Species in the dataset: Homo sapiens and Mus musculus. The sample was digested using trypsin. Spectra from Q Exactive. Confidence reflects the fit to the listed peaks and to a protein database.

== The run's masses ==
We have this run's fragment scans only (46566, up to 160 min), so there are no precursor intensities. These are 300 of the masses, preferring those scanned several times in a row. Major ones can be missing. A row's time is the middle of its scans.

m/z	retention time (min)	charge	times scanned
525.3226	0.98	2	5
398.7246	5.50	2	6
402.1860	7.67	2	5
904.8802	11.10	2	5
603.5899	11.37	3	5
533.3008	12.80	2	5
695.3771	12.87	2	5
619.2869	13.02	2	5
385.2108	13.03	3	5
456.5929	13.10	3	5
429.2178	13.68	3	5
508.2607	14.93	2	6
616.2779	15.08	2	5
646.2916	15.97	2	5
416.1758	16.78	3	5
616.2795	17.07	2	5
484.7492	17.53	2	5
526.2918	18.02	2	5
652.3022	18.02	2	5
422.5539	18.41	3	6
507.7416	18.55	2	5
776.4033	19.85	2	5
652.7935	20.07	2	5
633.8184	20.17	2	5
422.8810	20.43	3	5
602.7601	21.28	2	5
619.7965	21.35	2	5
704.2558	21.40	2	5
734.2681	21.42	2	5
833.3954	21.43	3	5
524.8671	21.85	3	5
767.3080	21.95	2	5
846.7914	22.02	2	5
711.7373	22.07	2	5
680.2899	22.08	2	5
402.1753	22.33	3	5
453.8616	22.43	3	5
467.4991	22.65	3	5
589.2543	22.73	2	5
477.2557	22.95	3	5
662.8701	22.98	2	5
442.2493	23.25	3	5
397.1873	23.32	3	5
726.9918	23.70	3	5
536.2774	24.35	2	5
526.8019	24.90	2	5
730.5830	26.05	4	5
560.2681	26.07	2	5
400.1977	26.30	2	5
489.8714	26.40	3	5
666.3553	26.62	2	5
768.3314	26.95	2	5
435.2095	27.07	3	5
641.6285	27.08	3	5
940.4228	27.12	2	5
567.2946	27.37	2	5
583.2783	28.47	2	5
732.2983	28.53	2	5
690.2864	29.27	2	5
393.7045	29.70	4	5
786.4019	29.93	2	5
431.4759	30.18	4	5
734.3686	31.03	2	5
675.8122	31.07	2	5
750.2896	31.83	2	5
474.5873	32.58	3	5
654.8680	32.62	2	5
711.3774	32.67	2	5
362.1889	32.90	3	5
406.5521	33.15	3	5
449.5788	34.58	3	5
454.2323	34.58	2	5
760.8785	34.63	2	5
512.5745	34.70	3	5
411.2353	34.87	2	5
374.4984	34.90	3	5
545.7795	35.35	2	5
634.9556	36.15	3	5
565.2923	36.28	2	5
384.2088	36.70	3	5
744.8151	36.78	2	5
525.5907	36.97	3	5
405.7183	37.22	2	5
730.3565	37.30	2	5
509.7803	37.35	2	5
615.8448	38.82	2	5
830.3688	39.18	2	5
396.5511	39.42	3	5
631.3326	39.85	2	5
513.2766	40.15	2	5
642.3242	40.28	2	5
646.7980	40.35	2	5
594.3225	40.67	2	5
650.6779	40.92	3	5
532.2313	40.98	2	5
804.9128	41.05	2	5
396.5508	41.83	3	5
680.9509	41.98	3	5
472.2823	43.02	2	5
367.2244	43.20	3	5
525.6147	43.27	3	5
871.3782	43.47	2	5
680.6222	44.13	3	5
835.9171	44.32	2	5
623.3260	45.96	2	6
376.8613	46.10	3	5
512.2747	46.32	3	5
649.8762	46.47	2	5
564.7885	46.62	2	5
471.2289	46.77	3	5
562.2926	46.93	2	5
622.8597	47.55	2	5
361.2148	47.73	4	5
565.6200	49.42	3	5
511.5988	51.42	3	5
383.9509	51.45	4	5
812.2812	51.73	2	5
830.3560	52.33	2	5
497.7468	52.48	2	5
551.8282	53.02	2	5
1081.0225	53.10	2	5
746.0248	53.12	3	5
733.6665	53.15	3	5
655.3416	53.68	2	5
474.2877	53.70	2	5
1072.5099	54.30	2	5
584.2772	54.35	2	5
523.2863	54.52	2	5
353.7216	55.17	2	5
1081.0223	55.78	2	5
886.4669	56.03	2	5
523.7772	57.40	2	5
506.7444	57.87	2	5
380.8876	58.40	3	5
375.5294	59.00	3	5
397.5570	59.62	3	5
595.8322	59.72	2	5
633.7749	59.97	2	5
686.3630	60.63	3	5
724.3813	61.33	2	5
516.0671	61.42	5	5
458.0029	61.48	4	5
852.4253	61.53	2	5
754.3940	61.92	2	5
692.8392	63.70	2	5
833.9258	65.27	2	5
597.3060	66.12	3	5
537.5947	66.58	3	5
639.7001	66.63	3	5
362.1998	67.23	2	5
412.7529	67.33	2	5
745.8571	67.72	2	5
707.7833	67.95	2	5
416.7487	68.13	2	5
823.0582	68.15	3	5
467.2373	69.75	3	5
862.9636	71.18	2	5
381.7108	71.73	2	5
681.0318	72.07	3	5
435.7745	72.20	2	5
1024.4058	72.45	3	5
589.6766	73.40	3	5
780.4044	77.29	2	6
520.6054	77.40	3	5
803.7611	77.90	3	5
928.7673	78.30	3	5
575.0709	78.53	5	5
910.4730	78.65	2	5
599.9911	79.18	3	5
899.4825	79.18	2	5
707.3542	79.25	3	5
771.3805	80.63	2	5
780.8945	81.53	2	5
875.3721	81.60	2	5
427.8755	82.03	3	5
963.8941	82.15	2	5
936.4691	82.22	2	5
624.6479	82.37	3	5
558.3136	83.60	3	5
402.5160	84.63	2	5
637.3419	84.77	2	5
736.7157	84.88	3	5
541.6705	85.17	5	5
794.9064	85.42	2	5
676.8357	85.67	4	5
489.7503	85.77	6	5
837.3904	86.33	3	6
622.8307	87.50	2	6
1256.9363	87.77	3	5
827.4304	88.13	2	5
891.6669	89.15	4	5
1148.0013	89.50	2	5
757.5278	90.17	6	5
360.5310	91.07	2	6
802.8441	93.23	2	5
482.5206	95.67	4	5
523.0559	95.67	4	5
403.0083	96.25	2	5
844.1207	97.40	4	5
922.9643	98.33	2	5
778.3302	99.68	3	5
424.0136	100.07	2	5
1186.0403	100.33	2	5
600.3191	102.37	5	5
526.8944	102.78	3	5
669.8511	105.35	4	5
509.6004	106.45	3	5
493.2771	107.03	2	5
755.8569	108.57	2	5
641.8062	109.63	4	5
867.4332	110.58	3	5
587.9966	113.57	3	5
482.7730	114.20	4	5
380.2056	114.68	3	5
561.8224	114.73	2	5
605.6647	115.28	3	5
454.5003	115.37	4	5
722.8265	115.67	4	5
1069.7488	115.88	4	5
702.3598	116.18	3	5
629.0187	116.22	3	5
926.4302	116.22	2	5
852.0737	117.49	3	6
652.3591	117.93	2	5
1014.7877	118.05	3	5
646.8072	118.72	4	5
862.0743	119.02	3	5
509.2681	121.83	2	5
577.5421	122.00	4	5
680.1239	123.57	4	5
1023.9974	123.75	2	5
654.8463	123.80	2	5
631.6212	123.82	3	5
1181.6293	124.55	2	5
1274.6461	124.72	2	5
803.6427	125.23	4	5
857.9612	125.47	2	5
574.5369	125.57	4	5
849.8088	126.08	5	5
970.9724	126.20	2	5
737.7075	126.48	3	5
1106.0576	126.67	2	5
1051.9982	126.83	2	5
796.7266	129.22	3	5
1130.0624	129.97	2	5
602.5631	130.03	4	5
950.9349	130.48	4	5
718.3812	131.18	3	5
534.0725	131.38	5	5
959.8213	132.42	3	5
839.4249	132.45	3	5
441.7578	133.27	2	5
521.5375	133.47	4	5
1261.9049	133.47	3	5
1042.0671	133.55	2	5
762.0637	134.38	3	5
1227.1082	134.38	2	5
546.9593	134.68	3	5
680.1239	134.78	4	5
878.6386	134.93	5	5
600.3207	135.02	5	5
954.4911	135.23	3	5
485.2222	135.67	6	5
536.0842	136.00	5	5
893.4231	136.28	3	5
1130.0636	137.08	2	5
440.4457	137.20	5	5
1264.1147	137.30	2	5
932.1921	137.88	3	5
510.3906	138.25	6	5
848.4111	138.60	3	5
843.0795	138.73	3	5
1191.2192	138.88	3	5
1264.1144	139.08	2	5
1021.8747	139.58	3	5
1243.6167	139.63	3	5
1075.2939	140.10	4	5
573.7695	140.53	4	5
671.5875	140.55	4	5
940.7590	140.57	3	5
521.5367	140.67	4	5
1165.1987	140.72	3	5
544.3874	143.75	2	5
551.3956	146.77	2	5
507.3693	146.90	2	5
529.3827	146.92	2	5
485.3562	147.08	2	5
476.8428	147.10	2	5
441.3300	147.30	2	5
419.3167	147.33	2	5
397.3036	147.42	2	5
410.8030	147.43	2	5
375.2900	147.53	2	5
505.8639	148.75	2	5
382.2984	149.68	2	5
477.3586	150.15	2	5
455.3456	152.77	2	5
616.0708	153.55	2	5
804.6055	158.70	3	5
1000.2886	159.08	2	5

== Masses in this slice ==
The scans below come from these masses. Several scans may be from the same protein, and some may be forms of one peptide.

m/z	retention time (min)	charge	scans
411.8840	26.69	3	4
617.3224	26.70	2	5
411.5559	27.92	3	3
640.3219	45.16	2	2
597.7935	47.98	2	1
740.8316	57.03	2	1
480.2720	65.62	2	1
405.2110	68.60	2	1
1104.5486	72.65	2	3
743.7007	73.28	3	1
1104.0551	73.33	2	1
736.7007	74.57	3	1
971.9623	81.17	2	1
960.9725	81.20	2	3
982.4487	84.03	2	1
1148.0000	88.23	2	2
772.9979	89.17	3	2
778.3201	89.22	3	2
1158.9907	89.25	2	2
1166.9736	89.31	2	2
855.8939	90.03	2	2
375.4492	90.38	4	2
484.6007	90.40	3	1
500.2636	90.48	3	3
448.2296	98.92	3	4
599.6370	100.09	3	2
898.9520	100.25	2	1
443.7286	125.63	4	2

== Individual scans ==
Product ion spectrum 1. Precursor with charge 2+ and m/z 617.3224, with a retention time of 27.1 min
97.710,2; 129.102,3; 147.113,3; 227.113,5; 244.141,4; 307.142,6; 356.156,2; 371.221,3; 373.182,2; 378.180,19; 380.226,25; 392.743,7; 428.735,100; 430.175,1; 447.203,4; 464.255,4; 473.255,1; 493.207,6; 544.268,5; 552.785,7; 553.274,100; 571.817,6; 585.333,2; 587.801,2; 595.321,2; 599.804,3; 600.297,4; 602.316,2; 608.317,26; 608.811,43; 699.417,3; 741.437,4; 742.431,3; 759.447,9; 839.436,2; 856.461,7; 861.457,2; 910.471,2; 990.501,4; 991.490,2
Ions assigned: 129.102: y1-H2O, 147.113: y1, 227.113: b2-NH3, 244.141: b2, 307.142: y2, 356.156: b3-NH3, 371.221: b6 2+, 373.182: b3, 378.180: y3, 428.735: b7 2+, 464.255: b8 2+, 493.207: y4, 544.268: b9 2+, 585.333: b5, 608.317: precursor-H2O 2+, 608.811: precursor-NH3 2+, 741.437: b6, 839.436: b7-NH3, 856.461: b7, 861.457: y7, 910.471: b8-NH3, 990.501: y8
Peptide candidates:
#1 SREVIRN(deam)AC(cam)K, probability 99%

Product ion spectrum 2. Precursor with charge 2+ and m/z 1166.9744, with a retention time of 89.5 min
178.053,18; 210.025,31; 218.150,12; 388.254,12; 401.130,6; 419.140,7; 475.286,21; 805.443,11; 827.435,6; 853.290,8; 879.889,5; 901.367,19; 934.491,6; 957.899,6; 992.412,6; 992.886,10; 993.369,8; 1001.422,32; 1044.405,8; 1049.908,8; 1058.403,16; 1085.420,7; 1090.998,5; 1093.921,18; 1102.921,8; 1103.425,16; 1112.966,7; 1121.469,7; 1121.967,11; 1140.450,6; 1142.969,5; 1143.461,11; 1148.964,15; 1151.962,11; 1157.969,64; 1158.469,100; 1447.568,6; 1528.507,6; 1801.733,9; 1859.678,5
Ions assigned: 218.150: y2, 388.254: y4, 401.130: b4-H2O, 419.140: b4, 475.286: y5, 805.443: y9, 853.290: b8, 901.367: y18 2+, 934.491: y10, 957.899: y19 2+, 992.412: y20-H2O 2+, 1001.422: y20 2+, 1157.969: precursor-H2O 2+, 1158.469: precursor-NH3 2+, 1528.507: b14, 1801.733: y18
Peptide candidates:
#1 SEDSIGPEAGC(cam)EEEGSSVSGLAK, carrying a calcium ion in place of two protons (+37.947 Da) at an undetermined site, probability 40%

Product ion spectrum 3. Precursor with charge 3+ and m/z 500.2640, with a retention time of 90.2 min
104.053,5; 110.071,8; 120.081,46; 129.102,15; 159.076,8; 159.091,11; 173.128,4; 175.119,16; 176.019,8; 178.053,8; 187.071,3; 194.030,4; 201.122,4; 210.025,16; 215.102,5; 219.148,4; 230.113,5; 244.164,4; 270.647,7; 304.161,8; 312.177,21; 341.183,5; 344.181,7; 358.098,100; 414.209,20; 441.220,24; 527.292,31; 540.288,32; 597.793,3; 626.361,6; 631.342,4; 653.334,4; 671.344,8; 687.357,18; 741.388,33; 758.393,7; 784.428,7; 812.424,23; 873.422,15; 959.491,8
Ions assigned: 110.071: H immonium, 120.081: F immonium, 159.076: internal DA-CO, 175.119: y1, 187.071: internal DA, 215.102: internal VD, 270.647: y4 2+, 312.177: y2, 344.181: y5 2+, 414.209: b3, 441.220: y3, 527.292: b4, 540.288: y4, 626.361: b5, 687.357: y5, 741.388: b6, 758.393: y6, 784.428: a7, 812.424: b7, 873.422: y7, 959.491: b8
Peptide candidates:
#1 RQELVDAFVEHR, probability 99%

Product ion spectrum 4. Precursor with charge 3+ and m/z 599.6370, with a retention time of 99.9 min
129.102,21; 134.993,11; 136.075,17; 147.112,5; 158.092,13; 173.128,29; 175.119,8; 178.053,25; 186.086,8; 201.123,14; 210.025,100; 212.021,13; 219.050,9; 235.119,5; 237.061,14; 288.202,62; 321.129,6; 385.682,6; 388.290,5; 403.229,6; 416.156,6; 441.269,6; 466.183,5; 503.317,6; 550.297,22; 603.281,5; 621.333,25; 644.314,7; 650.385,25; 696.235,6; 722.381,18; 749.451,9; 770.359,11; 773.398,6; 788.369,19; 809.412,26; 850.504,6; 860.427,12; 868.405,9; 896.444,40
Ions assigned: 158.092: a2, 173.128: internal SI-CO, 175.119: y1, 186.086: b2, 201.123: internal SI, 288.202: y2, 385.682: b8-H2O 2+, 403.229: y3, 550.297: y4, 621.333: y5, 644.314: b6, 722.381: y6, 770.359: b8-H2O, 788.369: b8, 809.412: y7, 896.444: y8
Peptide candidates:
#1 NAC(cam)KAVGSISSTAFDIR, probability 99%
Likely also present: DDPHAC(cam)YSTVFDKLK (3+), giving 147.112: y1, 388.290: y3, 503.317: y4, 650.385: y5, 696.235: b6, 749.451: y6, 850.504: y7

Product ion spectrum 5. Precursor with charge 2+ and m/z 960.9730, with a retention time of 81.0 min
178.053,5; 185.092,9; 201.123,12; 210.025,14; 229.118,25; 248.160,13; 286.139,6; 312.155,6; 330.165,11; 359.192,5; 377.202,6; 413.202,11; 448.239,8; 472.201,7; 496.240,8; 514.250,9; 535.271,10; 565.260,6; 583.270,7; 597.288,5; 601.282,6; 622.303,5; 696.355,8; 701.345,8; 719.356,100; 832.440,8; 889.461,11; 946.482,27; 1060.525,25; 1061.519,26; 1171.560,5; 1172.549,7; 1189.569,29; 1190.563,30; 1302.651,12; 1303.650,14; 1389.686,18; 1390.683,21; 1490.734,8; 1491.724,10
Ions assigned: 185.092: internal PS, 201.123: a2, 229.118: b2, 248.160: y2, 312.155: b3-H2O, 330.165: b3, 359.192: y3-H2O, 377.202: y3, 413.202: b4-H2O, 448.239: y4, 472.201: internal PSSAE, 514.250: b5-H2O, 535.271: y5, 601.282: b6-H2O, 622.303: y6, 701.345: y7-H2O, 719.356: y7, 832.440: y8, 889.461: y9, 946.482: y10, 1060.525: y11, 1061.519: y11 isotope, 1171.560: y12-H2O, 1172.549: y12-NH3, 1189.569: y12, 1190.563: y12 isotope, 1302.651: y13, 1303.650: y13 isotope, 1389.686: y14, 1390.683: y14 isotope, 1490.734: y15, 1491.724: y15 isotope
Peptide candidates:
#1 VETTTSLENGGLPSSAETK, probability 99%

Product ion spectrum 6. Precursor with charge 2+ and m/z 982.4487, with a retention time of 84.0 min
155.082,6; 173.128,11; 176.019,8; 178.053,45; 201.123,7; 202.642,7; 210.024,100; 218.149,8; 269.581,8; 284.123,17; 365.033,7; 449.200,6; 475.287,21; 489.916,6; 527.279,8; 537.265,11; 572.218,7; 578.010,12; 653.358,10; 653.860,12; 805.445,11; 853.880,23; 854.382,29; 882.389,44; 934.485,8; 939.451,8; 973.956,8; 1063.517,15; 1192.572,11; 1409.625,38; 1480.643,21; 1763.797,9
Ions assigned: 155.082: internal GP, 173.128: a2, 201.123: b2, 218.149: y2, 284.123: internal GPE, 475.287: y5, 537.265: b6-H2O, 805.445: y9, 853.880: y17 2+, 854.382: y17 2+ isotope, 882.389: y18 2+, 934.485: y10, 1063.517: y11, 1192.572: y12, 1409.625: y14, 1480.643: y15, 1763.797: y18
Peptide candidates:
#1 SIGPEAGC(cam)EEEGSSVSGLAK, probability 99%

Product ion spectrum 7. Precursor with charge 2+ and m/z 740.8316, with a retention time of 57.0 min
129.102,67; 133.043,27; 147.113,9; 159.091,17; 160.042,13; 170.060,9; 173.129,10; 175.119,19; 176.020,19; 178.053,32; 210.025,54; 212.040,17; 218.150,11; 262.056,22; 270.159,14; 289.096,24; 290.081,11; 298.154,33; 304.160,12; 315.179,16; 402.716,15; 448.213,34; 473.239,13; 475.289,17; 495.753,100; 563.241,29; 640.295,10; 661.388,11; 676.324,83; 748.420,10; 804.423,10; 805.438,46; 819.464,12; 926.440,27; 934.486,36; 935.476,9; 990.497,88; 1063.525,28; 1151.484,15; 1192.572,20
Compared with scan 6, the neutral mass is about 483.23 Da lighter. Recurring here: scan 6's y2, y5, y9, y10, y11 and y12.
Ions assigned: 129.102: y1-H2O, 133.043: C(cam) immonium, 147.113: y1, 218.150: y2, 289.096: b3, 475.289: y5, 661.388: y7, 748.420: y8, 805.438: y9, 934.486: y10, 1063.525: y11, 1192.572: y12
Peptide candidates:
#1 AGC(cam)EEEGSSVSGLAK, probability 99%

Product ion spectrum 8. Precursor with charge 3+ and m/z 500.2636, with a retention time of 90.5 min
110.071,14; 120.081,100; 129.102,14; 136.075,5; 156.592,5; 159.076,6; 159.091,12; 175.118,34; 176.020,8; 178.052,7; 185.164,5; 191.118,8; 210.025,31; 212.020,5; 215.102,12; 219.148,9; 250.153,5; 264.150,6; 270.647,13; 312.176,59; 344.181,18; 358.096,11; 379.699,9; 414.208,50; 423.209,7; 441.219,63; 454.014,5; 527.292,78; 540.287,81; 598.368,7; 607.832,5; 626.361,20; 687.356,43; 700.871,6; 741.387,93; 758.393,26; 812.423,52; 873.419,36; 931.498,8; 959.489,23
The same precursor as scan 3 and at about the same time. Shared peaks include that scan's y2, y3, y4, y4 2+, y5, y5 2+, y6 and y7.
Ions assigned: 110.071: H immonium, 120.081: F immonium, 156.592: y2 2+, 175.118: y1, 215.102: internal VD, 264.150: b4 2+, 270.647: y4 2+, 312.176: y2, 344.181: y5 2+, 379.699: y6 2+, 414.208: b3, 423.209: y3-H2O, 441.219: y3, 527.292: b4, 540.287: y4, 598.368: a5, 626.361: b5, 687.356: y5, 741.387: b6, 758.393: y6, 812.423: b7, 873.419: y7, 931.498: a8, 959.489: b8
Peptide candidates:
#1 RQELVDAFVEHR, probability 99%

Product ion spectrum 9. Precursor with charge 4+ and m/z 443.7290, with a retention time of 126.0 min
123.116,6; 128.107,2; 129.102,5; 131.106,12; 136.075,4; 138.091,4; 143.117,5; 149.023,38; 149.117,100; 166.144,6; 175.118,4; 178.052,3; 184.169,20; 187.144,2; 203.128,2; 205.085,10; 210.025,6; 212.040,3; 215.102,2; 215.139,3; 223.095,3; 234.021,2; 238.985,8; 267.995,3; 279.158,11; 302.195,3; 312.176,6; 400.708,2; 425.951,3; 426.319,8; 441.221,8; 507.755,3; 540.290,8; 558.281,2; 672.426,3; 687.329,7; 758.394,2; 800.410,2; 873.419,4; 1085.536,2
Compared with scan 3, this peptide measures about 273.12 Da heavier. Recurring here: that scan's y1, y2, y3, y4, y6 and y7. Shifted by that mass: scan 3's b3 to 687.329 (b5 here), b4 to 800.410 (b6 here), b7 to 1085.536 (b9 here).
Ions assigned: 175.118: y1, 312.176: y2, 400.708: b6 2+, 441.221: y3, 507.755: b8 2+, 540.290: y4, 558.281: b4, 687.329: b5, 758.394: y6, 800.410: b6, 873.419: y7, 1085.536: b9
Peptide candidates:
#1 C(cam)LRQELVDAFVEHR, probability 99%

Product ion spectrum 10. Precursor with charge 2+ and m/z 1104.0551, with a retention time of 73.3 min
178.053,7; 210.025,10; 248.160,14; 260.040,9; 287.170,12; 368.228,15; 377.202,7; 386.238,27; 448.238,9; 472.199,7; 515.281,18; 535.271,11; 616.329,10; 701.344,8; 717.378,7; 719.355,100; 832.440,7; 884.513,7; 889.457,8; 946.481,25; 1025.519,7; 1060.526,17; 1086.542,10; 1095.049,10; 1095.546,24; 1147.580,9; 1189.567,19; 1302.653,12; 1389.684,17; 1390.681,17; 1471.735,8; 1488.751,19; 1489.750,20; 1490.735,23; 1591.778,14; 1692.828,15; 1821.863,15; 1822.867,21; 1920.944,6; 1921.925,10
Compared with scan 5, this peptide measures about 286.16 Da heavier. The peaks in common include scan 5's y8, y9, y10, y11, y12, y13, y14 and y15. Moved by the same mass: that scan's b2 to 515.281 (b5 here), b3 to 616.329 (b6 here).
Ions assigned: 248.160: y2, 287.170: b3, 368.228: b4-H2O, 377.202: y3, 386.238: b4, 448.238: y4, 472.199: internal PSSAE, 515.281: b5, 535.271: y5, 616.329: b6, 701.344: y7-H2O, 717.378: b7, 719.355: y7, 832.440: y8, 889.457: y9, 946.481: y10, 1060.526: y11, 1095.049: precursor-H2O 2+, 1095.546: precursor-NH3 2+, 1147.580: b11, 1189.567: y12, 1302.653: y13, 1389.684: y14, 1390.681: y14 isotope, 1471.735: b15-NH3, 1488.751: b15, 1489.750: b15 isotope, 1490.735: y15, 1591.778: y16, 1692.828: y17, 1821.863: y18, 1822.867: y18 isotope, 1920.944: y19
Peptide candidates:
#1 ASKVETTTSLENGGLPSSAETK, probability 99%

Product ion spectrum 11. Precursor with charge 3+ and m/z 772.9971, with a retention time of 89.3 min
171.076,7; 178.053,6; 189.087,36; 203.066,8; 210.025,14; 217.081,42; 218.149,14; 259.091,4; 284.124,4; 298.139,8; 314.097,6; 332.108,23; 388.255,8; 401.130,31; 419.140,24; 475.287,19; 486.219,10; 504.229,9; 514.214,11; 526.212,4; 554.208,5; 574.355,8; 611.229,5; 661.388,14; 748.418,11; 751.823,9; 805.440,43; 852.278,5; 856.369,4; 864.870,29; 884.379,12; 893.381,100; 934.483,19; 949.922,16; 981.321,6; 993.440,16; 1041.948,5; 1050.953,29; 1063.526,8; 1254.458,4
Compared with scan 6, this peptide measures about 353.09 Da heavier. The peaks in common include that scan's y2, y5, y9, y10 and y11.
Ions assigned: 189.087: a2, 203.066: internal DS, 217.081: b2, 218.149: y2, 259.091: internal EE, 314.097: b3-H2O, 332.108: b3, 388.255: y4, 401.130: b4-H2O, 419.140: b4, 475.287: y5, 514.214: b5-H2O, 574.355: y6, 661.388: y7, 748.418: y8, 805.440: y9, 864.870: y17 2+, 884.379: y18-H2O 2+, 893.381: y18 2+, 934.483: y10, 949.922: y19 2+, 993.440: y20 2+, 1041.948: y21-H2O 2+, 1050.953: y21 2+, 1063.526: y11, 1254.458: b12
Peptide candidates:
#1 SEDSIGPEAGC(cam)EEEGSSVSGLAK with a sodium ion in place of a proton (+21.982 Da); the site is not settled, probability 90%

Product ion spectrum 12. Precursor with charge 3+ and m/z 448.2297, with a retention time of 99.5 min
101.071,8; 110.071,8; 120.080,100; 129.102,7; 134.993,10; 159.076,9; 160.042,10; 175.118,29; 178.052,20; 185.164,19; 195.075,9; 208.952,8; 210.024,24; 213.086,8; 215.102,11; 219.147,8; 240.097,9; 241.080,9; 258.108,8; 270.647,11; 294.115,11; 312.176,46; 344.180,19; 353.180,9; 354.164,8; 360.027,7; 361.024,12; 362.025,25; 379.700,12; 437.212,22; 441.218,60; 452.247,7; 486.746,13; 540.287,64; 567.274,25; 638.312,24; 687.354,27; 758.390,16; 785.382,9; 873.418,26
Relative to scan 8, this peptide measures about 156.10 Da lighter. The peaks in common include scan 8's y3, y4, y4 2+, y5, y5 2+, y6, y6 2+ and y7. Moved by the same mass: that scan's b3 to 258.108 (b2 here).
Ions assigned: 101.071: a1, 110.071: H immonium, 120.080: F immonium, 175.118: y1, 215.102: internal VD, 240.097: b2-H2O, 241.080: b2-NH3, 258.108: b2, 270.647: y4 2+, 312.176: y2, 344.180: y5 2+, 353.180: b3-H2O, 354.164: b3-NH3, 379.700: y6 2+, 437.212: y7 2+, 441.218: y3, 452.247: b4-H2O, 486.746: y8 2+, 540.287: y4, 567.274: b5-H2O, 638.312: b6-H2O, 687.354: y5, 758.390: y6, 785.382: b7-H2O, 873.418: y7
Peptide candidates:
#1 QELVDAFVEHR, probability 99%

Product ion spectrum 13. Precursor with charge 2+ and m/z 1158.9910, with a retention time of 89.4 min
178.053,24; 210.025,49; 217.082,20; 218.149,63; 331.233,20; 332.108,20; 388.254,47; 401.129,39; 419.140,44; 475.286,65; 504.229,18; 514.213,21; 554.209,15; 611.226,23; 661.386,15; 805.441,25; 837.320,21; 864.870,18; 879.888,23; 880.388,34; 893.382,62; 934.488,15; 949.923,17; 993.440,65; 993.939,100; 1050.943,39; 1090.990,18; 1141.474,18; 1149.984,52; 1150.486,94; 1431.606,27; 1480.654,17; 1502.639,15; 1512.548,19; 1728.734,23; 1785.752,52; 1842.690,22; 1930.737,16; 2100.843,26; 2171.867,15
Same neutral mass as scan 11, at another charge and at about the same time. The peaks in common include scan 11's y7, y9, y10, y17 2+, y18 2+, y19 2+, y20 2+ and y21 2+.
Ions assigned: 217.082: b2, 218.149: y2, 331.233: y3, 332.108: b3, 388.254: y4, 401.129: b4-H2O, 419.140: b4, 475.286: y5, 514.213: b5-H2O, 661.386: y7, 805.441: y9, 837.320: b8, 864.870: y17 2+, 893.382: y18 2+, 934.488: y10, 949.923: y19 2+, 993.440: y20 2+, 993.939: y20 2+ isotope, 1050.943: y21 2+, 1149.984: precursor-H2O 2+, 1150.486: precursor-H2O 2+ isotope, 1480.654: y15, 1512.548: b14, 1728.734: y17, 1785.752: y18, 1842.690: b18
Peptide candidates:
#1 SEDSIGPEAGC(cam)EEEGSSVSGLAK plus a sodium ion in place of a proton (+21.982 Da), site not determined, probability 90%

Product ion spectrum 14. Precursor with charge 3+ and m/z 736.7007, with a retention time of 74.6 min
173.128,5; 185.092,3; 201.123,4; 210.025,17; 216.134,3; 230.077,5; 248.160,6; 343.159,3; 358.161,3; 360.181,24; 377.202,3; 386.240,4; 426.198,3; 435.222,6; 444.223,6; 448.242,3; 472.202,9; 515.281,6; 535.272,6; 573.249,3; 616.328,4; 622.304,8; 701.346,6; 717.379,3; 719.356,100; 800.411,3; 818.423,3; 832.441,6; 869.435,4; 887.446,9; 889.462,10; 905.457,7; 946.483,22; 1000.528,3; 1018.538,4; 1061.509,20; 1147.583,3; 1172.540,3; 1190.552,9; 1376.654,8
Compared with scan 10, this peptide measures about 0.98 Da heavier. The peaks in common include that scan's y2, y3, y4, y5, y7, y8, y9 and y10. Shifted by that mass: scan 10's y11 to 1061.509, y12 to 1190.552.
Ions assigned: 173.128: internal SL-CO, 185.092: internal PS, 201.123: internal SL, 216.134: internal SK, 230.077: internal N(deam)GG, 248.160: y2, 343.159: internal N(deam)GGL, 358.161: internal LEN(deam), 360.181: y7 2+, 377.202: y3, 386.240: b4, 444.223: b9-H2O 2+, 448.242: y4, 472.202: internal PSSAE, 515.281: b5, 535.272: y5, 573.249: internal PSSAET, 616.328: b6, 622.304: y6, 701.346: y7-H2O, 717.379: b7, 719.356: y7, 800.411: b8-H2O, 818.423: b8, 832.441: y8, 887.446: b9-H2O, 889.462: y9, 905.457: b9, 946.483: y10, 1000.528: b10-H2O, 1018.538: b10, 1061.509: y11, 1147.583: b11, 1172.540: y12-H2O, 1190.552: y12, 1376.654: b14
Peptide candidates:
#1 ASKVETTTSLEN(deam)GGLPSSAETK, probability 99%

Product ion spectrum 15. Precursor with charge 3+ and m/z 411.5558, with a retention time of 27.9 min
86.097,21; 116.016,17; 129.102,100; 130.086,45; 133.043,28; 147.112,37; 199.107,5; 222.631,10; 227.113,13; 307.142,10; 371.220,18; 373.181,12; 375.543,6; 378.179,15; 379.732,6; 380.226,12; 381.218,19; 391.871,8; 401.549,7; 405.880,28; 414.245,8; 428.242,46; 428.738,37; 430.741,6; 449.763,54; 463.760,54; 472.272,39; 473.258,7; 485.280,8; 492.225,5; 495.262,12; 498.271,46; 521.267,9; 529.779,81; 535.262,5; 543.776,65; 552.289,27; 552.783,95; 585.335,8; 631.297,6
Against scan 1, this peptide measures about 0.98 Da lighter. Shared peaks include scan 1's b3, b5, b6 2+, y1, y2 and y3. Moved by the same mass, divided by the ion's charge: that scan's b7 2+ to 428.242, b8 2+ to 463.760, b9 2+ to 543.776, y4 to 492.225.
Ions assigned: 86.097: L/I immonium, 129.102: y1-H2O, 130.086: y1-NH3, 133.043: C(cam) immonium, 147.112: y1, 227.113: b2-NH3, 307.142: y2, 371.220: b6 2+, 373.181: b3, 378.179: y3, 405.880: precursor-NH3 3+, 428.242: b7 2+, 430.741: y7 2+, 463.760: b8 2+, 492.225: y4, 495.262: y8 2+, 535.262: b9-NH3 2+, 543.776: b9 2+, 585.335: b5, 631.297: y5-NH3
Peptide candidates:
#1 SREVIRNAC(cam)K, probability 99%

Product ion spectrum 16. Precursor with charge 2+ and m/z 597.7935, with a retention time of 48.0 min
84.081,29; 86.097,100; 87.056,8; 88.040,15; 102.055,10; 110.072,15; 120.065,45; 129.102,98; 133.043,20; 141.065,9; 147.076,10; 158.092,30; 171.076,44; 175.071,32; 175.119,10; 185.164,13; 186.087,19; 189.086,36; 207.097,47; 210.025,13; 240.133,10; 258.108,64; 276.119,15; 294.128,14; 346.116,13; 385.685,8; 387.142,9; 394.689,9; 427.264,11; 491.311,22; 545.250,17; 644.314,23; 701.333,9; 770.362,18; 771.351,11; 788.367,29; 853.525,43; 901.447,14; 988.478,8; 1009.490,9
Compared with scan 4, this peptide measures about 602.32 Da lighter. Recurring here: that scan's b2, b6 and b8. Shifted by that mass: that scan's y6 to 120.065 (y1 here), y7 to 207.097 (y2 here), y8 to 294.128 (y3 here).
Ions assigned: 84.081: K-NH3 immonium, 86.097: L/I immonium, 87.056: a1, 102.055: y1-H2O, 120.065: y1, 133.043: C(cam) immonium, 147.076: internal SS-CO, 158.092: a2, 175.071: internal SS, 186.087: b2, 189.086: y2-H2O, 207.097: y2, 276.119: y3-H2O, 294.128: y3, 346.116: b3, 385.685: b8-H2O 2+, 394.689: b8 2+, 545.250: b5, 644.314: b6, 701.333: b7, 770.362: b8-H2O, 771.351: b8-NH3, 788.367: b8, 901.447: b9, 988.478: b10, 1009.490: y10
Peptide candidates:
#1 NAC(cam)KAVGSISST, probability 99%

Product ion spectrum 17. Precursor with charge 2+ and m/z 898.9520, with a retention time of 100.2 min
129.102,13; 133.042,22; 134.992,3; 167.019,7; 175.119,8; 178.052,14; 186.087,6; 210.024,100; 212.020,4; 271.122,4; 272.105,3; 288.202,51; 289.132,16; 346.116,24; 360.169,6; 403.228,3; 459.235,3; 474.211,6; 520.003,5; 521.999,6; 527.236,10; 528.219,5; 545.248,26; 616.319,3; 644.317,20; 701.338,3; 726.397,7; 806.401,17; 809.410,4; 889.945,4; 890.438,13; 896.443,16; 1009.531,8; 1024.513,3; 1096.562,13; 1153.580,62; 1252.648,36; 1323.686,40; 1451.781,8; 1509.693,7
The same neutral mass as scan 4, at another charge and at about the same time. Shared peaks include that scan's b2, b6, y1, y2, y3, y7 and y8.
Ions assigned: 133.042: C(cam) immonium, 175.119: y1, 186.087: b2, 288.202: y2, 289.132: internal C(cam)K, 346.116: b3, 360.169: internal AC(cam)K, 403.228: y3, 459.235: internal C(cam)KAV, 474.211: b4, 527.236: b5-H2O, 528.219: b5-NH3, 545.248: b5, 616.319: a6, 644.317: b6, 701.338: b7, 726.397: y14 2+, 806.401: y15 2+, 809.410: y7, 889.945: precursor-H2O 2+, 890.438: precursor-NH3 2+, 896.443: y8, 1009.531: y9, 1096.562: y10, 1153.580: y11, 1252.648: y12, 1323.686: y13, 1451.781: y14, 1509.693: b15
Peptide candidates:
#1 NAC(cam)KAVGSISSTAFDIR, probability 99%

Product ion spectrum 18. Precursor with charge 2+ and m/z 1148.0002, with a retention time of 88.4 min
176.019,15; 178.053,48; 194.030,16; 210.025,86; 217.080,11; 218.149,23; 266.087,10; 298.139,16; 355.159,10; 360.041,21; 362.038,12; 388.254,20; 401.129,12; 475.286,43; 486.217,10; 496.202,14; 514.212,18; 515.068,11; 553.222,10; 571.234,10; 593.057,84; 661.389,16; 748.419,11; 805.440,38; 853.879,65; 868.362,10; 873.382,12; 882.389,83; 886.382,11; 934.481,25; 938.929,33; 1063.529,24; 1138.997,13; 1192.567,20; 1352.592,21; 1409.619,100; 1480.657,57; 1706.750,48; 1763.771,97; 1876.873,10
Against scan 13, the neutral mass is about 21.98 Da lighter. Recurring here: that scan's b2, y2, y4, y5, y7, y9, y10 and y15. Shifted by that mass, divided by the ion's charge: that scan's y17 to 1706.750, y17 2+ to 853.879, y18 to 1763.771, y18 2+ to 882.389, y19 2+ to 938.929.
Ions assigned: 217.080: b2, 218.149: y2, 298.139: internal PEA, 355.159: internal GPEA, 388.254: y4, 401.129: b4-H2O, 475.286: y5, 514.212: b5-H2O, 571.234: b6-H2O, 661.389: y7, 748.419: y8, 805.440: y9, 853.879: y17 2+, 868.362: b9-H2O, 873.382: y18-H2O 2+, 882.389: y18 2+, 886.382: b9, 934.481: y10, 938.929: y19 2+, 1063.529: y11, 1138.997: precursor-H2O 2+, 1192.567: y12, 1352.592: y13, 1409.619: y14, 1480.657: y15, 1706.750: y17, 1763.771: y18
Peptide candidates:
#1 SEDSIGPEAGC(cam)EEEGSSVSGLAK, probability 99%

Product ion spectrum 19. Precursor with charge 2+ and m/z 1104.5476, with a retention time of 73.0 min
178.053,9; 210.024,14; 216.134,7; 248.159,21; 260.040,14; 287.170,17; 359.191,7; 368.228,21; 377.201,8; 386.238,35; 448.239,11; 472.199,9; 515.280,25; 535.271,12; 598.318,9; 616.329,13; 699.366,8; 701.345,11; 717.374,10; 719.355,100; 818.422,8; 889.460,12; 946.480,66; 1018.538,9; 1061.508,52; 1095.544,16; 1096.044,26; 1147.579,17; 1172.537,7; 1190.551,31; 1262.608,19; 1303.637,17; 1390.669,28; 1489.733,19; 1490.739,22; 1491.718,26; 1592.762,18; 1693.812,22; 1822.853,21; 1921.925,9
Same neutral mass as scan 14, in a different charge state, but 2 min earlier. The peaks in common include that scan's y3, y4, y5, y7, y9, y10, y11 and y12.
Ions assigned: 216.134: internal SK, 248.159: y2, 287.170: b3, 359.191: y3-H2O, 368.228: b4-H2O, 377.201: y3, 386.238: b4, 448.239: y4, 472.199: internal PSSAE, 515.280: b5, 535.271: y5, 598.318: b6-H2O, 616.329: b6, 699.366: b7-H2O, 701.345: y7-H2O, 717.374: b7, 719.355: y7, 818.422: b8, 889.460: y9, 946.480: y10, 1018.538: b10, 1061.508: y11, 1095.544: precursor-H2O 2+, 1096.044: precursor-H2O 2+ isotope, 1147.579: b11, 1172.537: y12-H2O, 1190.551: y12, 1262.608: b12, 1303.637: y13, 1390.669: y14, 1489.733: b15, 1490.739: b15 isotope, 1491.718: y15, 1592.762: y16, 1693.812: y17, 1822.853: y18, 1921.925: y19
Peptide candidates:
#1 ASKVETTTSLEN(deam)GGLPSSAETK, probability 99%

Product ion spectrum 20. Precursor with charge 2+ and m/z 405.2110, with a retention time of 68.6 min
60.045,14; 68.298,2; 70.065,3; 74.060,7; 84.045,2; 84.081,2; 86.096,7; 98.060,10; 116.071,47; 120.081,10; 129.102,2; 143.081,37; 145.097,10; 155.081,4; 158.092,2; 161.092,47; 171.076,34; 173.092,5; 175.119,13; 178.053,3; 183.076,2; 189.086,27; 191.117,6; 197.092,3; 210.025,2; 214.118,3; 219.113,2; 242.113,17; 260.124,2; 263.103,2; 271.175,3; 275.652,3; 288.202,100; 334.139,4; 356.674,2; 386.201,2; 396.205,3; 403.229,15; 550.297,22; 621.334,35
Compared with scan 4, the neutral mass is about 987.48 Da lighter. Recurring here: that scan's y1, y2, y3, y4 and y5.
Ions assigned: 60.045: a1, 74.060: T immonium, 86.096: L/I immonium, 120.081: F immonium, 145.097: internal TA-CO, 155.081: internal TA-H2O, 158.092: y1-NH3, 161.092: a2, 171.076: b2-H2O, 173.092: internal TA, 175.119: y1, 189.086: b2, 191.117: internal AF-CO, 219.113: internal AF, 242.113: b3-H2O, 260.124: b3, 263.103: internal FD, 271.175: y2-NH3, 275.652: y4 2+, 288.202: y2, 334.139: internal AFD, 386.201: y3-NH3, 396.205: precursor-H2O 2+, 403.229: y3, 550.297: y4, 621.334: y5
Peptide candidates:
#1 STAFDIR, probability 99%

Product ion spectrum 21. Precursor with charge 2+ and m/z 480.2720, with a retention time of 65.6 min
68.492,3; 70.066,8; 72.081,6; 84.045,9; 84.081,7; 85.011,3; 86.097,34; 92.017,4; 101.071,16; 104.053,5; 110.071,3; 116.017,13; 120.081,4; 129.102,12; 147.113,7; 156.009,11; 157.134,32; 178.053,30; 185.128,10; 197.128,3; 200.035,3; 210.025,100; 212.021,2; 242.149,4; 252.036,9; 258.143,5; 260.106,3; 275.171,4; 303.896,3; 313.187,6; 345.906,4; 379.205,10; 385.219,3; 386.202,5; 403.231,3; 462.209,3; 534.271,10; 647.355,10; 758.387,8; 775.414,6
Ions assigned: 84.045: Q-NH3 immonium, 84.081: K-NH3 immonium, 86.097: L/I immonium, 101.071: Q immonium, 104.053: M immonium, 129.102: y1-H2O, 147.113: y1, 157.134: a2, 185.128: b2, 258.143: y2-NH3, 275.171: y2, 313.187: b3, 385.219: y3-H2O, 386.202: y3-NH3, 403.231: y3, 534.271: y4, 647.355: y5, 758.387: y6-NH3, 775.414: y6
Peptide candidates:
#1 ALQLMQQK, probability 99%

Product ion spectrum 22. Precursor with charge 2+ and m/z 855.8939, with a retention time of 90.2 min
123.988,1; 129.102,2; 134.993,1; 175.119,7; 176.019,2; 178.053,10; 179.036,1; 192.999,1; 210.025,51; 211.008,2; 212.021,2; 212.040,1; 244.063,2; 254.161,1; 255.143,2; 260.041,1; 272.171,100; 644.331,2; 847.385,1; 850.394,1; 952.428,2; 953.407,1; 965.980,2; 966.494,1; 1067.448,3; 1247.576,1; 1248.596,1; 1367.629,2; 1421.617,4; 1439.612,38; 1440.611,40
Ions assigned: no ion series assigned
Peptide candidates: unidentified

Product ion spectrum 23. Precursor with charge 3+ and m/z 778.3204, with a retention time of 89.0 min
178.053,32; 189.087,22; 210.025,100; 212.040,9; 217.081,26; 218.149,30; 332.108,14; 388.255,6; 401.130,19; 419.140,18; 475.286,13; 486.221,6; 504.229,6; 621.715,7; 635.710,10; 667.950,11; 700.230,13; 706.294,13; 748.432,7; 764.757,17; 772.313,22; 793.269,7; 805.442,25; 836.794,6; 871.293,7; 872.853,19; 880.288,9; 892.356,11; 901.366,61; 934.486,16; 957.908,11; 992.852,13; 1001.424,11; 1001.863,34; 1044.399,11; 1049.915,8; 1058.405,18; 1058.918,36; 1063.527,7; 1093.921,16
Against scan 18, the neutral mass is about 37.95 Da heavier. Shared peaks include scan 18's b2, y2, y4, y5, y9, y10 and y11. Moved by the same mass, divided by the ion's charge: scan 18's y17 2+ to 872.853, y18 2+ to 901.366, y19 2+ to 957.908.
Ions assigned: 189.087: a2, 217.081: b2, 218.149: y2, 332.108: b3, 388.255: y4, 401.130: b4-H2O, 419.140: b4, 475.286: y5, 667.950: y20 3+, 706.294: y21 3+, 772.313: precursor-H2O 3+, 805.442: y9, 872.853: y17 2+, 892.356: y18-H2O 2+, 901.366: y18 2+, 934.486: y10, 957.908: y19 2+, 1001.424: y20 2+, 1063.527: y11
Peptide candidates:
#1 SEDSIGPEAGC(cam)EEEGSSVSGLAK, carrying a calcium ion in place of two protons (+37.947 Da) at an undetermined site, probability 90%

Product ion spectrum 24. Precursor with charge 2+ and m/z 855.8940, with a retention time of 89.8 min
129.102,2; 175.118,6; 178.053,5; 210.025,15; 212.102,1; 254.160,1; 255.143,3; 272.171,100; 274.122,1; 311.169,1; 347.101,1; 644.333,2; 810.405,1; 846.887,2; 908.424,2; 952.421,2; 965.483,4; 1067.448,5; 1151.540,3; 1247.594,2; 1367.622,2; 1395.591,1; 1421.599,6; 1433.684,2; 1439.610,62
Ions assigned: 175.118: y1, 254.160: y2-H2O, 255.143: y2-NH3, 272.171: y2, 644.333: y6, 846.887: precursor-H2O 2+, 952.421: b9, 1067.448: b10, 1421.599: b14-H2O, 1439.610: b14
Peptide candidates:
#1 ELAETIASDDGTVDPR, carrying a sodium ion in place of a proton (+21.982 Da) at an undetermined site, probability 40%

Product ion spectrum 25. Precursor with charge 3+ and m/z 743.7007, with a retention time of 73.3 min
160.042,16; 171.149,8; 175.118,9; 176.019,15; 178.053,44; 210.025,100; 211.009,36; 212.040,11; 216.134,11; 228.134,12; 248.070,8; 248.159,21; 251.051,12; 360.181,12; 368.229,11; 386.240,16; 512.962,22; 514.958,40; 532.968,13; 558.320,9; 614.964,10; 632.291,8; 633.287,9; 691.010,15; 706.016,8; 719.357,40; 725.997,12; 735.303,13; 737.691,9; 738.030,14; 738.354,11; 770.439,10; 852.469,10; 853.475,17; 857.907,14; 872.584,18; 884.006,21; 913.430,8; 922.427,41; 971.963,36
Ions assigned: 228.134: internal GGL, 248.159: y2, 360.181: y7 2+, 368.229: b4-H2O, 386.240: b4, 691.010: y20 3+, 719.357: y7, 737.691: precursor-H2O 3+, 738.030: precursor-NH3 3+, 857.907: y17 2+, 913.430: y18-H2O 2+, 922.427: y18 2+, 971.963: y19 2+
Peptide candidates:
#1 ASKVETTTSLENGGLPSSAETK, carrying a sodium ion in place of a proton (+21.982 Da) at an undetermined site, probability 40%

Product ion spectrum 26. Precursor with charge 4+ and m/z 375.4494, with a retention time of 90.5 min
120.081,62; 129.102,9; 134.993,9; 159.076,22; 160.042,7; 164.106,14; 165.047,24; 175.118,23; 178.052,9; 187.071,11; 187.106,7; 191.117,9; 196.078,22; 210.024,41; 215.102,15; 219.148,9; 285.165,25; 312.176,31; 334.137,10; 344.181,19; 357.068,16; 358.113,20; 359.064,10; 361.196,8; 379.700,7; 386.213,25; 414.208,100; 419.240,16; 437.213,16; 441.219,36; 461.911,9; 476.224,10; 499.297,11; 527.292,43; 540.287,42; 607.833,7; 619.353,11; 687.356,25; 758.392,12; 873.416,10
Same neutral mass as scan 8, at another charge and at about the same time. Shared peaks include scan 8's y2, y3, y4, y5, y5 2+, y6, y6 2+ and y7.
Ions assigned: 120.081: F immonium, 159.076: internal DA-CO, 175.118: y1, 187.071: internal DA, 187.106: internal VD-CO, 215.102: internal VD, 285.165: b2, 312.176: y2, 334.137: internal DAF, 344.181: y5 2+, 379.700: y6 2+, 386.213: a3, 414.208: b3, 437.213: y7 2+, 441.219: y3, 499.297: a4, 527.292: b4, 540.287: y4, 687.356: y5, 758.392: y6, 873.416: y7
Peptide candidates:
#1 RQELVDAFVEHR, probability 99%

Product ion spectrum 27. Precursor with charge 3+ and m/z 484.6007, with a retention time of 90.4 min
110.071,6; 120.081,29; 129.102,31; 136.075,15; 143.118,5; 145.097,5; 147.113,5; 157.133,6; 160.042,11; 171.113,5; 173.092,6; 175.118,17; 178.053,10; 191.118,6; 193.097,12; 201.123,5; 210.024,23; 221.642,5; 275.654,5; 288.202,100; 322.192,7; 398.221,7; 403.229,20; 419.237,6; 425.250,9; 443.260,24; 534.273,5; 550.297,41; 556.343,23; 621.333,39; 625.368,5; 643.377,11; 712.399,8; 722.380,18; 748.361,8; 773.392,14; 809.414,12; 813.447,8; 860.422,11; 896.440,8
Against scan 4, this peptide measures about 345.11 Da lighter. The peaks in common include that scan's y1, y2, y3, y4, y5, y6, y7 and y8. Moved by the same mass: scan 4's b8 to 443.260 (b5 here).
Ions assigned: 120.081: F immonium, 143.118: internal AV-CO, 145.097: internal TA-CO, 171.113: internal AV, 173.092: internal TA, 175.118: y1, 201.123: internal SI, 275.654: y4 2+, 288.202: y2, 322.192: b7 2+, 403.229: y3, 425.250: b5-H2O, 443.260: b5, 550.297: y4, 556.343: b6, 621.333: y5, 625.368: b7-H2O, 643.377: b7, 712.399: b8-H2O, 722.380: y6, 809.414: y7, 813.447: b9-H2O, 896.440: y8
Peptide candidates:
#1 KAVGSISSTAFDIR, probability 99%

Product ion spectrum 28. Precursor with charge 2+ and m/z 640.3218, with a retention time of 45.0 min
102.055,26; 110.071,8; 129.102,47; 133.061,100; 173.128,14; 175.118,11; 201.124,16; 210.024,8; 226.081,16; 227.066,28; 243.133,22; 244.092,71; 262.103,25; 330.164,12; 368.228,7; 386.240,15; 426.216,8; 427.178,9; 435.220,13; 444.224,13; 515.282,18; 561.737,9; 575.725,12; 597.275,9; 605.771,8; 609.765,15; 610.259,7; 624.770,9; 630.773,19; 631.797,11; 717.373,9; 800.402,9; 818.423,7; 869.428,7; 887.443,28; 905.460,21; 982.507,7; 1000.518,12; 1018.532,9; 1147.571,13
Compared with scan 10, the neutral mass is about 927.47 Da lighter. Recurring here: scan 10's b4, b5, b7 and b11. Shifted by that mass: that scan's y11 to 133.061 (y1 here), y12 to 262.103 (y2 here).
Ions assigned: 102.055: E immonium, 133.061: y1, 173.128: internal SL-CO, 201.124: internal SL, 243.133: internal LE, 244.092: y2-H2O, 262.103: y2, 330.164: internal VET, 368.228: b4-H2O, 386.240: b4, 444.224: b9-H2O 2+, 515.282: b5, 717.373: b7, 800.402: b8-H2O, 818.423: b8, 887.443: b9-H2O, 905.460: b9, 1000.518: b10-H2O, 1018.532: b10, 1147.571: b11
Peptide candidates:
#1 ASKVETTTSLEN, probability 99%

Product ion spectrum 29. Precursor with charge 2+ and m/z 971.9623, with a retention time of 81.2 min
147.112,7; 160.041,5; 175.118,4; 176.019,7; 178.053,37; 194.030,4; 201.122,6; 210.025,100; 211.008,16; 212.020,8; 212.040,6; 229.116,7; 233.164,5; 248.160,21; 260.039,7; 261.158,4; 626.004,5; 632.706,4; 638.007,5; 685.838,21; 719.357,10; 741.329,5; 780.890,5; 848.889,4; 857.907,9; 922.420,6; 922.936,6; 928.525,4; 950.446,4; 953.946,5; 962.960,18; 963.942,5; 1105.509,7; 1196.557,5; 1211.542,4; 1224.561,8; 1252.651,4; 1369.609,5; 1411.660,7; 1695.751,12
Ions assigned: 147.112: y1, 201.122: a2, 229.116: b2, 248.160: y2, 719.357: y7, 848.889: y17-H2O 2+, 857.907: y17 2+, 922.420: y18 2+, 962.960: precursor-H2O 2+, 1211.542: y12, 1224.561: b12, 1411.660: y14, 1695.751: b17
Peptide candidates:
#1 VETTTSLENGGLPSSAETK with a sodium ion in place of a proton (+21.982 Da); the site is not settled, probability 40%

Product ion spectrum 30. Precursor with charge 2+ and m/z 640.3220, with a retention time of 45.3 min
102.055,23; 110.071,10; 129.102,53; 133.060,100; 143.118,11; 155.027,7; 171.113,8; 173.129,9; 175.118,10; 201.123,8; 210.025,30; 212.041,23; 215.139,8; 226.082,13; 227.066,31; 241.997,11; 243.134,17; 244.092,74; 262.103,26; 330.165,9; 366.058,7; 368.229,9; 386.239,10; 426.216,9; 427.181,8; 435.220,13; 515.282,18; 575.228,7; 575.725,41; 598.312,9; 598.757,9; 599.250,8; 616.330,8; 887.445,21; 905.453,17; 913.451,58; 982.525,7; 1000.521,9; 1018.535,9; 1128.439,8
Same precursor as scan 28 and at about the same time. Recurring here: scan 28's b4, b5, b9, b10, y1 and y2.
Ions assigned: 102.055: E immonium, 133.060: y1, 173.129: internal SL-CO, 201.123: internal SL, 215.139: internal LE-CO, 243.134: internal LE, 244.092: y2-H2O, 262.103: y2, 330.165: internal VET, 368.229: b4-H2O, 386.239: b4, 515.282: b5, 598.312: b6-H2O, 616.330: b6, 887.445: b9-H2O, 905.453: b9, 1000.521: b10-H2O, 1018.535: b10
Peptide candidates:
#1 ASKVETTTSLEN, probability 99%

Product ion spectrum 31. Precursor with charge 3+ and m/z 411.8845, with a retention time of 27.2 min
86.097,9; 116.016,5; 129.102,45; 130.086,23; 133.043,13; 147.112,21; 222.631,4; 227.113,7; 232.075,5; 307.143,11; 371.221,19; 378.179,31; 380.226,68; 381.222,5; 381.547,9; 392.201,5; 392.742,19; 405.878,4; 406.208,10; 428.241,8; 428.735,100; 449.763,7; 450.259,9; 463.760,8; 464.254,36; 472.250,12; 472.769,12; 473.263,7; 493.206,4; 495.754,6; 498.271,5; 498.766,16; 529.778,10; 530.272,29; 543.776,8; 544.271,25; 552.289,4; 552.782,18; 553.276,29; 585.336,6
The same neutral mass as scan 1, at another charge and at about the same time. Shared peaks include scan 1's b6 2+, b7 2+, b8 2+, b9 2+, y1, y2, y3 and y4.
Ions assigned: 86.097: L/I immonium, 129.102: y1-H2O, 130.086: y1-NH3, 133.043: C(cam) immonium, 147.112: y1, 227.113: b2-NH3, 232.075: internal AC(cam), 307.143: y2, 371.221: b6 2+, 378.179: y3, 405.878: precursor-H2O 3+, 406.208: precursor-NH3 3+, 428.735: b7 2+, 464.254: b8 2+, 472.250: b4, 493.206: y4, 495.754: y8 2+, 544.271: b9 2+, 585.336: b5
Peptide candidates:
#1 SREVIRN(deam)AC(cam)K, probability 98%

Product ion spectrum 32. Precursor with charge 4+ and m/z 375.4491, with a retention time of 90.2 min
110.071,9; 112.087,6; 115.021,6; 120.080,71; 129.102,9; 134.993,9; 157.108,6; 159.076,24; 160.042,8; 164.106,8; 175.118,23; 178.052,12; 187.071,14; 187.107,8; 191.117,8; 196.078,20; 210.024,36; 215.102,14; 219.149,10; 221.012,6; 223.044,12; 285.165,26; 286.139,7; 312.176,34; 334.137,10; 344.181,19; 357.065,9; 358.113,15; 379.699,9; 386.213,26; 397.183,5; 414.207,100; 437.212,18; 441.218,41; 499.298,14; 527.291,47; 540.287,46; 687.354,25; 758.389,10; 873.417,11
Same precursor as scan 26 and at about the same time. Shared peaks include that scan's y3, y4, y5, y5 2+, y6, y6 2+, y7 and y7 2+.
Ions assigned: 110.071: H immonium, 112.087: R-NH3 immonium, 120.080: F immonium, 157.108: y1-H2O, 159.076: internal DA-CO, 175.118: y1, 187.071: internal DA, 187.107: internal VD-CO, 215.102: internal VD, 285.165: b2, 286.139: internal VDA, 312.176: y2, 334.137: internal DAF, 344.181: y5 2+, 379.699: y6 2+, 386.213: a3, 397.183: b3-NH3, 414.207: b3, 437.212: y7 2+, 441.218: y3, 499.298: a4, 527.291: b4, 540.287: y4, 687.354: y5, 758.389: y6, 873.417: y7
Peptide candidates:
#1 RQELVDAFVEHR, probability 99%

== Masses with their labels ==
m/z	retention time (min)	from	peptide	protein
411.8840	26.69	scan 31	SREVIRN(deam)AC(cam)K	Cluh
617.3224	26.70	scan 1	SREVIRN(deam)AC(cam)K	Cluh
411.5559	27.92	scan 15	SREVIRNAC(cam)K	Cluh
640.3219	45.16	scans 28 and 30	ASKVETTTSLEN	Cluh
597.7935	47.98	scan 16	NAC(cam)KAVGSISST	Cluh
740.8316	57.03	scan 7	AGC(cam)EEEGSSVSGLAK	Cluh
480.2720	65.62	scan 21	ALQLMQQK	Cluh
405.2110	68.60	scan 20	STAFDIR	Cluh
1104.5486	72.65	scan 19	ASKVETTTSLEN(deam)GGLPSSAETK	Cluh
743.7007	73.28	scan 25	ASKVETTTSLENGGLPSSAETK + a sodium ion in place of a proton (+21.982 Da) (site open) (only a guess)	Cluh, if the peptide is right
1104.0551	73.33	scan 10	ASKVETTTSLENGGLPSSAETK	Cluh
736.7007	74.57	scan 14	ASKVETTTSLEN(deam)GGLPSSAETK	Cluh
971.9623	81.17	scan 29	VETTTSLENGGLPSSAETK with a sodium ion in place of a proton (+21.982 Da) (unlocalised) (only a guess)	Cluh, if the peptide is right
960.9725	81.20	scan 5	VETTTSLENGGLPSSAETK	Cluh
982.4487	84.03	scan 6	SIGPEAGC(cam)EEEGSSVSGLAK	Cluh
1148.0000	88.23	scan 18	SEDSIGPEAGC(cam)EEEGSSVSGLAK	Cluh
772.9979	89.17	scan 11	SEDSIGPEAGC(cam)EEEGSSVSGLAK, carrying a sodium ion in place of a proton (+21.982 Da) at an undetermined site	Cluh
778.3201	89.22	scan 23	SEDSIGPEAGC(cam)EEEGSSVSGLAK, carrying a calcium ion in place of two protons (+37.947 Da) at an undetermined site	Cluh
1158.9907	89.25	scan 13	SEDSIGPEAGC(cam)EEEGSSVSGLAK and a sodium ion in place of a proton (+21.982 Da), position not fixed by the fragments	Cluh
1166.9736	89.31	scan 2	SEDSIGPEAGC(cam)EEEGSSVSGLAK + a calcium ion in place of two protons (+37.947 Da) (site open) (only a guess)	Cluh, if the peptide is right
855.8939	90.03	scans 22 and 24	ELAETIASDDGTVDPR, carrying a sodium ion in place of a proton (+21.982 Da) at an undetermined site (only a guess)	Cluh, if the peptide is right
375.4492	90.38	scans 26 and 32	RQELVDAFVEHR	Cluh
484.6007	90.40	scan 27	KAVGSISSTAFDIR	Cluh
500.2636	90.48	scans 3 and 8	RQELVDAFVEHR	Cluh
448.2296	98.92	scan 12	QELVDAFVEHR	Cluh
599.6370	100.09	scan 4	NAC(cam)KAVGSISSTAFDIR	Cluh
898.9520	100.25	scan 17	NAC(cam)KAVGSISSTAFDIR	Cluh
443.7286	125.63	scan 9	C(cam)LRQELVDAFVEHR	Cluh

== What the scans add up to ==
- Scans 1, 3, 4, 5, 6, 7, 8, 9, 10, 11, 12, 13, 14, 15, 16, 17, 18, 19, 20, 21, 23, 26, 27, 28, 30, 31 and 32: 15 peptides of Clustered mitochondria protein homolog (Cluh, Q5SW19, Mus musculus). These scans cover residues 603-616, 625-677 and 696-718 of its 1315 residues. Scans 2, 24, 25 and 29 may belong here too.